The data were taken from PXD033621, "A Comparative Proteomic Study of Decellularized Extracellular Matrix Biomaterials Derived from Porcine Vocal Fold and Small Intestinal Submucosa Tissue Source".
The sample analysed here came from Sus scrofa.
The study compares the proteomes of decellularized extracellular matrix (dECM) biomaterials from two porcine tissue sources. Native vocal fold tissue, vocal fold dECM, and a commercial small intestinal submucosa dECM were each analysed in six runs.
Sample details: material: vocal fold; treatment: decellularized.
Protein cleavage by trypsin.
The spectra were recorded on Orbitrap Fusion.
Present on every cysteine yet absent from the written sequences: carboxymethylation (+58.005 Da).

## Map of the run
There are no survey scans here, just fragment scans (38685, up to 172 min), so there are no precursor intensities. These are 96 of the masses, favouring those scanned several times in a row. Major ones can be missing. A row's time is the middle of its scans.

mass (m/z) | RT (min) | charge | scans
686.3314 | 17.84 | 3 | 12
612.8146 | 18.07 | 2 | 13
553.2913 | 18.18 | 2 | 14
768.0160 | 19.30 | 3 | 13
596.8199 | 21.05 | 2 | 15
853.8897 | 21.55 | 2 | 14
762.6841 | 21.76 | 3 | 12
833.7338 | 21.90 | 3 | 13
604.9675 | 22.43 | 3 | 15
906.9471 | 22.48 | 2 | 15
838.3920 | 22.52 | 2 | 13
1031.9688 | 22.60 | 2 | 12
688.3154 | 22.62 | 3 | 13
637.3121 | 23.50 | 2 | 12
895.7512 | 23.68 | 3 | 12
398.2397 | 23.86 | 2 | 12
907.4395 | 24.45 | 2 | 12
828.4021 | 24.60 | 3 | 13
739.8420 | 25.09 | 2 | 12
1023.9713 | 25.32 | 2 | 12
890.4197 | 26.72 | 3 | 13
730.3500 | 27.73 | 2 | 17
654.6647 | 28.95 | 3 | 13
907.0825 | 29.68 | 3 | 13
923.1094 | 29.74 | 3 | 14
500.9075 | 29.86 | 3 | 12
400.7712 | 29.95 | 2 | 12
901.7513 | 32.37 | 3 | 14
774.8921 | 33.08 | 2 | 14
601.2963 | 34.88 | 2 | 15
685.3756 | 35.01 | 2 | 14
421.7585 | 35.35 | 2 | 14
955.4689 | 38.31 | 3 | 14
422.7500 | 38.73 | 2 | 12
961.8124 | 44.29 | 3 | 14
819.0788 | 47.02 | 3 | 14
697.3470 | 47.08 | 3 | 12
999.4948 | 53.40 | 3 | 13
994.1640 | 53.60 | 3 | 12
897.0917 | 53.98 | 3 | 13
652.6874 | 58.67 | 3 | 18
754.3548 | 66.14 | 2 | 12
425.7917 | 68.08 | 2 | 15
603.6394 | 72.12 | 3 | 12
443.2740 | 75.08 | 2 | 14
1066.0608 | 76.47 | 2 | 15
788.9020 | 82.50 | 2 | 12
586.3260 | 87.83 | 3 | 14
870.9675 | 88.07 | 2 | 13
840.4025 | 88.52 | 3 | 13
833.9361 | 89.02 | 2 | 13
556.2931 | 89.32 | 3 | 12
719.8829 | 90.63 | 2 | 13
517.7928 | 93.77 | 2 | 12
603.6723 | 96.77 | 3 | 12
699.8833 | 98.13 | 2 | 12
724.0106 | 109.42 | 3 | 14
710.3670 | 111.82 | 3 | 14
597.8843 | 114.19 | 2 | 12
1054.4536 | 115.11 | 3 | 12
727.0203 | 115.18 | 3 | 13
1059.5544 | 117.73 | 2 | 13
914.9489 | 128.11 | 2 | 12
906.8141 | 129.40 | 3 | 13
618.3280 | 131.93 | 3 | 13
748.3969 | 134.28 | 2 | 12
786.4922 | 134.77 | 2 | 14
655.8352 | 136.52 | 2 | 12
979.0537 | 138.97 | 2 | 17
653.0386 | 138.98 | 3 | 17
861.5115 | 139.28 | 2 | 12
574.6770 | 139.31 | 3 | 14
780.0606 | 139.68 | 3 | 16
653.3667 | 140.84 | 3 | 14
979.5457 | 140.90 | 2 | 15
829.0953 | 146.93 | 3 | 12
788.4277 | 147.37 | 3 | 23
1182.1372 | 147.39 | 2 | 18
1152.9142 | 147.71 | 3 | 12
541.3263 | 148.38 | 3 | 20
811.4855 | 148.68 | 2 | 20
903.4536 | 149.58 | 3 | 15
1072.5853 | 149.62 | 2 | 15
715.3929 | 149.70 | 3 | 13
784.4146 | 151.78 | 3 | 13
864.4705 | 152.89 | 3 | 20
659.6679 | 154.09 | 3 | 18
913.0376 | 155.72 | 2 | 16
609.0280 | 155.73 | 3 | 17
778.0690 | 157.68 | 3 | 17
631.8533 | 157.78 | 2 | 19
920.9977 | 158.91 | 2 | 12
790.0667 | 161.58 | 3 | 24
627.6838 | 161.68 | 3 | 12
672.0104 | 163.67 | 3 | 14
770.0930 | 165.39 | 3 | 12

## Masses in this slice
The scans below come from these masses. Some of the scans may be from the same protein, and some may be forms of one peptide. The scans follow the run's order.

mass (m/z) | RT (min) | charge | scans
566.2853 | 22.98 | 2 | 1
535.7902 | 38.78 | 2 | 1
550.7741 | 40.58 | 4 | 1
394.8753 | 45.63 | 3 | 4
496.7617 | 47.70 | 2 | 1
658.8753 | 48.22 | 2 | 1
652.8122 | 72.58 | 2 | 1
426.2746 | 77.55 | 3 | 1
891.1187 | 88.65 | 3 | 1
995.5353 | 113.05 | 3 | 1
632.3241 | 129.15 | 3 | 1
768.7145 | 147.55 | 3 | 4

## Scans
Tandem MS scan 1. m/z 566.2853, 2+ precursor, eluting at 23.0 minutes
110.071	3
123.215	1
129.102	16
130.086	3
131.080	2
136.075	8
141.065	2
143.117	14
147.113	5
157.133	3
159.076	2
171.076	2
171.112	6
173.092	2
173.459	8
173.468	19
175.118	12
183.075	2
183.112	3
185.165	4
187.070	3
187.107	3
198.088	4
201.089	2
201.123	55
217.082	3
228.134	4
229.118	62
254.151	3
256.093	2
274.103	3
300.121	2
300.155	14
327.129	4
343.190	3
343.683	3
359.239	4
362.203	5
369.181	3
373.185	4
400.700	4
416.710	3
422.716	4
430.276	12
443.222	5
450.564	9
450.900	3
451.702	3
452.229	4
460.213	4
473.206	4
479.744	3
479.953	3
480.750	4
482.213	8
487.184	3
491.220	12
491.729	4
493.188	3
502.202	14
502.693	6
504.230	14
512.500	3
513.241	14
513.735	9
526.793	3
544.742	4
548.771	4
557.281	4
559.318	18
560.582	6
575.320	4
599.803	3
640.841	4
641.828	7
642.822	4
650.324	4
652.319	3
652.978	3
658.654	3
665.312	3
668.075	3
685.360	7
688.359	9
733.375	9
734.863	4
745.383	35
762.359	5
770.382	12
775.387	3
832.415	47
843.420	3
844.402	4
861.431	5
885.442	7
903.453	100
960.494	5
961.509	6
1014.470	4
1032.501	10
Annotated peaks:
m/z 175.118: y(1) +R
m/z 359.239: y(3) +AL
m/z 430.276: y(4) +A
m/z 559.318: y(5) +E
m/z 688.359: y(6) +E
m/z 745.383: y(7) +G
m/z 832.415: y(8) +S
m/z 416.710: y(8)²⁺
m/z 903.453: y(9) +A
m/z 452.229: y(9)²⁺
m/z 1032.501: y(10) +E
m/z 229.118: b(2) +VE
m/z 300.155: b(3) +A
m/z 885.442: y(9)-H2O
m/z 443.222: y(9)-H2O²⁺
m/z 201.123: a(2)
m/z 557.281: parent-H2O²⁺
m/z 131.080: internal AS-CO
m/z 141.065: internal AS-H2O
m/z 159.076: internal AS
m/z 173.092: internal EA-CO
m/z 183.075: internal EA-H2O
m/z 187.070: internal GE
m/z 201.089: internal EA
m/z 256.093: internal SGE-H2O
m/z 274.103: internal SGE
Best candidate: VEASGEEAALR, 99%
From: non-specific serine/threonine protein kinase (OBSCN, A0A5G2QZ79)

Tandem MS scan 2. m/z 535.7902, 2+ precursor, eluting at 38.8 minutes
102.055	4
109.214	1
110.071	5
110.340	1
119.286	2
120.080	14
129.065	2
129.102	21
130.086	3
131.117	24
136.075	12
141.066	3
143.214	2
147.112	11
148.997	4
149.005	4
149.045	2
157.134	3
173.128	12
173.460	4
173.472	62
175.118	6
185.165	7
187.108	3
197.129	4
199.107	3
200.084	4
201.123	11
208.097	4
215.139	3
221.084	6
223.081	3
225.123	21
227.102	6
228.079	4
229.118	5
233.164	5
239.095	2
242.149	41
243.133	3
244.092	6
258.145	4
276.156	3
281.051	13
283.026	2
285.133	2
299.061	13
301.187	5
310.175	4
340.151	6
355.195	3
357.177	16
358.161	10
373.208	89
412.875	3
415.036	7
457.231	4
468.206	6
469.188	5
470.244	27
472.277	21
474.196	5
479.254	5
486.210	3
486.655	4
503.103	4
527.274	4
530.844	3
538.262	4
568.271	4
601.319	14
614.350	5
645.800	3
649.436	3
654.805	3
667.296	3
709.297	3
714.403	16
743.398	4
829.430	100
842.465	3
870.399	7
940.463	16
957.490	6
Annotated peaks:
m/z 147.112: y(1) +K
m/z 276.156: y(2) +E
m/z 373.208: y(3) +P
m/z 472.277: y(4) +V
m/z 601.319: y(5) +E
m/z 714.403: y(6) +L
m/z 829.430: y(7) +D
m/z 957.490: y(8) +Q
m/z 242.149: b(2) +LQ
m/z 357.177: b(3) +D
m/z 129.102: y(1)-H2O
m/z 130.086: y(1)-NH3
m/z 258.145: y(2)-H2O
m/z 355.195: y(3)-H2O
m/z 940.463: y(8)-NH3
m/z 470.244: y(8)-H2O²⁺
m/z 225.123: b(2)-NH3
m/z 340.151: b(3)-NH3
m/z 527.274: parent-NH3²⁺
m/z 197.129: internal VP
m/z 199.107: internal PE-CO
m/z 201.123: internal DL-CO
m/z 215.139: internal LE-CO
m/z 227.102: internal PE
m/z 229.118: internal DL
m/z 243.133: internal LE
m/z 244.092: internal QD
m/z 358.161: internal DLE
m/z 457.231: internal DLEV
m/z 102.055: immonium E
Best candidate: LQDLEVPEK, 99%
From: non-specific serine/threonine protein kinase (OBSCN, A0A5G2QZ79)

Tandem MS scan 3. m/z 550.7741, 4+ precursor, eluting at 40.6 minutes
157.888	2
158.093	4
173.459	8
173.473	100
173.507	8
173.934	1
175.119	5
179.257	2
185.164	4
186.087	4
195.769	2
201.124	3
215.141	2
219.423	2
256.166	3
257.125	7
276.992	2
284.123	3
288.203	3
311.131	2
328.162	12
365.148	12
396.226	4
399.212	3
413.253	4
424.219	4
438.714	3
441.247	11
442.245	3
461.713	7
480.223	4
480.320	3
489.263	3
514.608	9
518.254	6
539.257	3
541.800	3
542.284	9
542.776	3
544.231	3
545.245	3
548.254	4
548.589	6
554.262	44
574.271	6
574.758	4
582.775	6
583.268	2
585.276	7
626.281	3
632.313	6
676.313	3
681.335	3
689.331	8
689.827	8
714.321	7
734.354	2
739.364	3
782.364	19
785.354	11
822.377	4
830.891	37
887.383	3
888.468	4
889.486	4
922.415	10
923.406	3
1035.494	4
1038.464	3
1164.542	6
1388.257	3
Annotated peaks:
m/z 175.119: y(1) +R
m/z 399.212: y(3) +SH
m/z 585.276: y(5) +GE
m/z 714.321: y(6) +E
m/z 785.354: y(7) +A
m/z 922.415: y(8) +H
m/z 461.713: y(8)²⁺
m/z 1035.494: y(9) +I
m/z 518.254: y(9)²⁺
m/z 1164.542: y(10) +E
m/z 582.775: y(10)²⁺
m/z 632.313: y(11)²⁺ +V
m/z 689.331: y(12)²⁺ +N
m/z 782.364: y(14)²⁺ +GE
m/z 830.891: y(15)²⁺ +P
m/z 554.262: y(15)³⁺
m/z 186.087: b(2) +NA
m/z 257.125: b(3) +A
m/z 328.162: b(4) +A
m/z 441.247: b(5) +L
m/z 822.377: y(15)-NH3²⁺
m/z 424.219: b(5)-NH3
m/z 158.093: a(2)
m/z 413.253: a(5)
m/z 256.166: internal AAL
m/z 284.123: internal PGE
m/z 626.281: internal PGENVE
m/z 689.827: y(12)²⁺ iso1
Best candidate: NAAALVPGENVEIHAEGESHR, 99%
From: non-specific serine/threonine protein kinase (OBSCN, A0A5G2QZ79)

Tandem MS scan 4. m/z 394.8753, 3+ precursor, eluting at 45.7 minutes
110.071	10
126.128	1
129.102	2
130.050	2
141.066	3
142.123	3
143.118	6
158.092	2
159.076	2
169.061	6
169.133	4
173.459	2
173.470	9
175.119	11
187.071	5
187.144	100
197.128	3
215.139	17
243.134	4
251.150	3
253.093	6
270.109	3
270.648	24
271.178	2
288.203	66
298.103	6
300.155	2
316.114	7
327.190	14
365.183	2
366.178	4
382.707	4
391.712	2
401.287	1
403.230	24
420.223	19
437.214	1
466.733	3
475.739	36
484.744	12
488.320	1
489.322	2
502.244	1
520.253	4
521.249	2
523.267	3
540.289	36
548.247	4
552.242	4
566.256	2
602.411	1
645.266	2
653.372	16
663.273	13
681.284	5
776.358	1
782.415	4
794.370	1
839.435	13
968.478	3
Annotated peaks:
m/z 175.119: y(1) +R
m/z 288.203: y(2) +L
m/z 403.230: y(3) +D
m/z 540.289: y(4) +H
m/z 270.648: y(4)²⁺
m/z 653.372: y(5) +L
m/z 327.190: y(5)²⁺
m/z 782.415: y(6) +E
m/z 391.712: y(6)²⁺
m/z 839.435: y(7) +G
m/z 420.223: y(7)²⁺
m/z 968.478: y(8) +E
m/z 484.744: y(8)²⁺
m/z 215.139: b(2) +TL
m/z 158.092: y(1)-NH3
m/z 271.178: y(2)-NH3
m/z 523.267: y(4)-NH3
m/z 382.707: y(6)-H2O²⁺
m/z 475.739: y(8)-H2O²⁺
m/z 197.128: b(2)-H2O
m/z 187.144: a(2)
m/z 159.076: internal EG-CO
m/z 169.061: internal EG-H2O
m/z 187.071: internal EG
m/z 243.134: internal LE
m/z 251.150: internal LH
m/z 253.093: internal HD
m/z 298.103: internal EGE-H2O
m/z 300.155: internal LEG
m/z 316.114: internal EGE
m/z 366.178: internal LHD
m/z 437.214: internal GELH
m/z 110.071: immonium H
Best candidate: TLEGELHDLR, 99%
From: Prelamin-A/C (LMNA, Q3ZD69)

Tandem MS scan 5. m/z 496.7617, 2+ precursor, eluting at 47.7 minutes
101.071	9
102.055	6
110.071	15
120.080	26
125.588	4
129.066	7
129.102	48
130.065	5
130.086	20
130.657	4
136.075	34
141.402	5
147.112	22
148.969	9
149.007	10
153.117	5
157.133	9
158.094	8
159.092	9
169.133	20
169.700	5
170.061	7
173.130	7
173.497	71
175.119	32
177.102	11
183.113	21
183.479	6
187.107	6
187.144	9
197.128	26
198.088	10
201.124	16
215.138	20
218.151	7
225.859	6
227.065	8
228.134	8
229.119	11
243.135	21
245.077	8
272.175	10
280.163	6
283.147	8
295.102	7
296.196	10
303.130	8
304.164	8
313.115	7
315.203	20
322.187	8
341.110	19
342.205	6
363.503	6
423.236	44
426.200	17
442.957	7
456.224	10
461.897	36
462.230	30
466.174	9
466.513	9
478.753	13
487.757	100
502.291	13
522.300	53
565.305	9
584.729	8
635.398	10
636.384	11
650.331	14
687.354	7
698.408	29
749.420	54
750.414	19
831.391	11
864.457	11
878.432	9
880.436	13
Annotated peaks:
m/z 175.119: y(1) +R
m/z 322.187: y(2) +F
m/z 423.236: y(3) +T
m/z 522.300: y(4) +V
m/z 635.398: y(5) +L
m/z 749.420: y(7) +GG
m/z 864.457: y(8) +D
m/z 158.094: y(1)-NH3
m/z 227.065: b(2)-NH3
m/z 341.110: b(4)-NH3
m/z 101.071: a(1)
m/z 487.757: parent-H2O²⁺
m/z 228.134: internal GGL
m/z 120.080: immonium F
Best candidate: QDGGLVTFR, 99%
From: non-specific serine/threonine protein kinase (OBSCN, A0A5G2QZ79)

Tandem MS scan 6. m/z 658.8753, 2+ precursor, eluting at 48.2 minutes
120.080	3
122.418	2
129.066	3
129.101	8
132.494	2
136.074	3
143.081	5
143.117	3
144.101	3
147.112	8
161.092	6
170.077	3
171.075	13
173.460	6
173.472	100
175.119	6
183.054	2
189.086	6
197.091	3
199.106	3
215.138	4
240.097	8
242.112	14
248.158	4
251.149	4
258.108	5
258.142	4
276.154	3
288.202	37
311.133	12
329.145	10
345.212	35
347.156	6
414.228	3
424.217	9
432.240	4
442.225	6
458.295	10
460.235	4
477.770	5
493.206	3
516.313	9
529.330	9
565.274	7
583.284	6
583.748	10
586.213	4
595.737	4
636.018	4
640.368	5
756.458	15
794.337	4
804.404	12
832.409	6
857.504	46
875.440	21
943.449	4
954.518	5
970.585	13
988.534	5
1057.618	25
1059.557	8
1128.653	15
Annotated peaks:
m/z 147.112: y(1) +K
m/z 248.158: y(2) +T
m/z 345.212: y(3) +P
m/z 458.295: y(4) +L
m/z 529.330: y(5) +A
m/z 756.458: y(7) +VQ
m/z 857.504: y(8) +T
m/z 970.585: y(9) +L
m/z 1057.618: y(10) +S
m/z 1128.653: y(11) +A
m/z 189.086: b(2) +TS
m/z 347.156: b(4) +AS
m/z 460.235: b(5) +L
m/z 129.101: y(1)-H2O
m/z 640.368: y(6)-NH3
m/z 171.075: b(2)-H2O
m/z 242.112: b(3)-H2O
m/z 329.145: b(4)-H2O
m/z 442.225: b(5)-H2O
m/z 954.518: b(10)-H2O
m/z 161.092: a(2)
m/z 432.240: a(5)
m/z 199.106: internal PT
m/z 215.138: internal LT
Best candidate: TSASLTVQALPTK, 99%
From: non-specific serine/threonine protein kinase (OBSCN, A0A5G2QZ79)

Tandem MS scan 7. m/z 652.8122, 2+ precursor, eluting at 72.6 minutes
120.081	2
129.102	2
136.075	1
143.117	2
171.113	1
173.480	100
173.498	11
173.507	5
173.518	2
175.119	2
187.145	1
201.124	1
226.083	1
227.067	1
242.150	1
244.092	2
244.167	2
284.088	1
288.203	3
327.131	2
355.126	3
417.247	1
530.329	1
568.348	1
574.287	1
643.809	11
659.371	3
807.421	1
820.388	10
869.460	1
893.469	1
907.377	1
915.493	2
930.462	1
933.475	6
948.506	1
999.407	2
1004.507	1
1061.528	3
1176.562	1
Annotated peaks:
m/z 175.119: y(1) +R
m/z 288.203: y(2) +I
m/z 417.247: y(3) +E
m/z 530.329: y(4) +L
m/z 659.371: y(5) +E
m/z 820.388: y(6) +C
m/z 933.475: y(7) +L
m/z 1004.507: y(8) +A
m/z 1061.528: y(9) +G
m/z 1176.562: y(10) +D
m/z 244.092: b(2) +QD
m/z 226.083: b(2)-H2O
m/z 227.067: b(2)-NH3
m/z 284.088: b(3)-NH3
m/z 355.126: b(4)-NH3
m/z 999.407: b(9)-H2O
m/z 643.809: parent-H2O²⁺
m/z 242.150: internal GAL
Best candidate: QDGALCELEIR, 99%
From: non-specific serine/threonine protein kinase (OBSCN, A0A5G2QZ79)

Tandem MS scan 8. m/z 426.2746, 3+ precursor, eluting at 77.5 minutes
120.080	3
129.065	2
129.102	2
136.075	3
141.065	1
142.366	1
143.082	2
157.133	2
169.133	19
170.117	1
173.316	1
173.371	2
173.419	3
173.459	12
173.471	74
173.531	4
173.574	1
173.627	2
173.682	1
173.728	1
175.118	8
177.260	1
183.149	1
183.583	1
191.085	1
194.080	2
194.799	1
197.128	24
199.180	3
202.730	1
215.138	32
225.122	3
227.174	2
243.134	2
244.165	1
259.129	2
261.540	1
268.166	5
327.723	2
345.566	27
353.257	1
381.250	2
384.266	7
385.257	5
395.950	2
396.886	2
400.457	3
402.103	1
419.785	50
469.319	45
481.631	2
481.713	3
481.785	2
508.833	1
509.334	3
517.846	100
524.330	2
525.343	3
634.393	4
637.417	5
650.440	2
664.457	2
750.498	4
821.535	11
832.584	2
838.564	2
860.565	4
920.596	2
Annotated peaks:
m/z 175.118: y(1) +R
m/z 385.257: y(3) +PL
m/z 327.723: y(5)²⁺ +LR
m/z 384.266: y(6)²⁺ +I
m/z 838.564: y(7) +A
m/z 419.785: y(7)²⁺
m/z 469.319: y(8)²⁺ +V
m/z 517.846: y(9)²⁺ +P
m/z 345.566: y(9)³⁺
m/z 243.134: b(2) +EL
m/z 524.330: y(4)-NH3
m/z 637.417: y(5)-NH3
m/z 750.498: y(6)-NH3
m/z 821.535: y(7)-NH3
m/z 920.596: y(8)-NH3
m/z 509.334: y(9)-NH3²⁺
m/z 225.122: b(2)-H2O
m/z 215.138: a(2)
m/z 169.133: internal PV-CO
m/z 197.128: internal PV
m/z 199.180: internal IL-CO
m/z 227.174: internal IL
m/z 268.166: internal PVA
m/z 381.250: internal LPVA
Best candidate: ELPVAILRPLR, 99%
From: non-specific serine/threonine protein kinase (OBSCN, A0A5G2QZ79)

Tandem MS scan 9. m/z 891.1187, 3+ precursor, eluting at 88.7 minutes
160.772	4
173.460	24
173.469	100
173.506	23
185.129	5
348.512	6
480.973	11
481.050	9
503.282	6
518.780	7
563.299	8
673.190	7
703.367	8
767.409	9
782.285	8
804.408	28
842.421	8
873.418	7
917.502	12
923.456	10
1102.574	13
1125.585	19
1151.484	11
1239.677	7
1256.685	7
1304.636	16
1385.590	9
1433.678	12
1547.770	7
Annotated peaks:
m/z 503.282: y(5)
m/z 703.367: y(7) +AE
m/z 804.408: y(8) +T
m/z 917.502: y(9) +I
m/z 1102.574: y(11) +GQ
m/z 1304.636: y(13) +DS
m/z 1433.678: y(14) +E
m/z 767.409: b(8)
m/z 1125.585: b(12)
m/z 563.299: b(12)²⁺
m/z 923.456: b(10)-H2O
m/z 518.780: b(11)-H2O²⁺
Best candidate: GASHSLTISSLALEDSGQITAEAEGVK, 90%
From: non-specific serine/threonine protein kinase (OBSCN, A0A5G2QZ79)

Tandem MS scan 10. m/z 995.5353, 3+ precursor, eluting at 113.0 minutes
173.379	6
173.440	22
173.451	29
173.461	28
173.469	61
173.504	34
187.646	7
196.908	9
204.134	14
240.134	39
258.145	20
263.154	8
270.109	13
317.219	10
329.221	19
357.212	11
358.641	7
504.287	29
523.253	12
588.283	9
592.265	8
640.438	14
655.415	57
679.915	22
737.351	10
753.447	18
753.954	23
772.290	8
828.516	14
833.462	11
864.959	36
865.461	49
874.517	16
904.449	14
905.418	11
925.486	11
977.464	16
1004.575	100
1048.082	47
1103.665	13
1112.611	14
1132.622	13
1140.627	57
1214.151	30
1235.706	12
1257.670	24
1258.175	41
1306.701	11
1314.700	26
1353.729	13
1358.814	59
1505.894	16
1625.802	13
Annotated peaks:
m/z 317.219: y(3) +AVK
m/z 655.415: y(6) +PQL
m/z 1358.814: y(13)
m/z 679.915: y(13)²⁺
m/z 1505.894: y(14) +F
m/z 753.447: y(14)²⁺
m/z 874.517: y(16)²⁺ +LE
m/z 1004.575: y(18)²⁺ +PY
m/z 1048.082: y(19)²⁺ +S
m/z 1140.627: y(21)²⁺ +GQ
m/z 1214.151: y(22)²⁺ +F
m/z 1257.670: y(23)²⁺ +S
m/z 1314.700: y(24)²⁺ +N
m/z 258.145: b(3) +VSA
m/z 357.212: b(4) +V
m/z 977.464: b(10)
m/z 240.134: b(3)-H2O
m/z 329.221: a(4)
m/z 753.954: y(14)²⁺ iso1
m/z 1258.175: y(23)²⁺ iso1
Best candidate: VSAVNSFGQSPYLEFPGTVHLVPQLAVK, 90%
From: non-specific serine/threonine protein kinase (OBSCN, A0A5G2QZ79)

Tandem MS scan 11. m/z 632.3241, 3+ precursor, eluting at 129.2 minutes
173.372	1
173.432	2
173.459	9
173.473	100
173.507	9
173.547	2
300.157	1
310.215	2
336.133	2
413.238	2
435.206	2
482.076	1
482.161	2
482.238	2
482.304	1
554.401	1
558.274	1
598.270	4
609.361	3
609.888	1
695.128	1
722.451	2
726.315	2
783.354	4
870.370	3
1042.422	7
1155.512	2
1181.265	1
Annotated peaks:
m/z 336.133: y(2) +CR
m/z 435.206: y(3) +V
m/z 598.270: y(4) +Y
m/z 726.315: y(5) +Q
m/z 783.354: y(6) +G
m/z 870.370: y(7) +S
m/z 1042.422: y(9) +GD
m/z 1155.512: y(10) +L
m/z 310.215: b(3)-H2O
m/z 722.451: b(7)-H2O
Best candidate: LTILDLALGDSGQYVCR, 99%
From: non-specific serine/threonine protein kinase (OBSCN, A0A5G2QZ79)

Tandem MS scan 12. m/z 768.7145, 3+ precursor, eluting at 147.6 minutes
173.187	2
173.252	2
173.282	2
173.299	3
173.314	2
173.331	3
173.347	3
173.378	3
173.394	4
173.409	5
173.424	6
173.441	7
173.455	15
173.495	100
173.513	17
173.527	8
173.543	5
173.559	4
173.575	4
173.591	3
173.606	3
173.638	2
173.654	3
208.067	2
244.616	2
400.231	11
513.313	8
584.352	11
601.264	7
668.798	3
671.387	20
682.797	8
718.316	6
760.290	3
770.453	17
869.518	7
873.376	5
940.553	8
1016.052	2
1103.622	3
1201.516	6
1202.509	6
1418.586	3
Annotated peaks:
m/z 400.231: y(3) +PQR
m/z 513.313: y(4) +L
m/z 584.352: y(5) +A
m/z 671.387: y(6) +S
m/z 770.453: y(7) +V
m/z 869.518: y(8) +V
m/z 940.553: y(9) +A
m/z 1103.622: y(10) +Y
m/z 760.290: b(7)
m/z 873.376: b(8) +L
m/z 1201.516: b(11) +EQA
m/z 1418.586: b(13)-NH3
m/z 1202.509: b(11) iso1
Best candidate: N(deam)GQNCALLEQAYAVVSALPQR, 80% or NGQN(deam)CALLEQAYAVVSALPQR, 15%
From: non-specific serine/threonine protein kinase (OBSCN, A0A5G2QZ79)

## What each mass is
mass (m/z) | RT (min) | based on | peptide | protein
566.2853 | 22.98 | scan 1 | VEASGEEAALR | OBSCN
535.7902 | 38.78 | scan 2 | LQDLEVPEK | OBSCN
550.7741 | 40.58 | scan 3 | NAAALVPGENVEIHAEGESHR | OBSCN
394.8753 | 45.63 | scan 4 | TLEGELHDLR | LMNA
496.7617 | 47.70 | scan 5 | QDGGLVTFR | OBSCN
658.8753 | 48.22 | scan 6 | TSASLTVQALPTK | OBSCN
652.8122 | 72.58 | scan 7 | QDGALCELEIR | OBSCN
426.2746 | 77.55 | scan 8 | ELPVAILRPLR | OBSCN
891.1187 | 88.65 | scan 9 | GASHSLTISSLALEDSGQITAEAEGVK | OBSCN
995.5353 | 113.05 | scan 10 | VSAVNSFGQSPYLEFPGTVHLVPQLAVK | OBSCN
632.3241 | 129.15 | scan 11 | LTILDLALGDSGQYVCR | OBSCN
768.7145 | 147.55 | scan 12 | N(deam)GQNCALLEQAYAVVSALPQR (site uncertain) | OBSCN

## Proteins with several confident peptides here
- Scans 1, 2, 3, 5, 6, 7, 8, 9, 10, 11 and 12: 11 peptides of non-specific serine/threonine protein kinase (OBSCN, A0A5G2QZ79). These scans cover residues 66-82, 159-169, 337-345, 587-614, 2262-2288, 2335-2355, 2453-2461, 2573-2583, 3725-3737, 3784-3794 and 6435-6455 of its 7182 residues.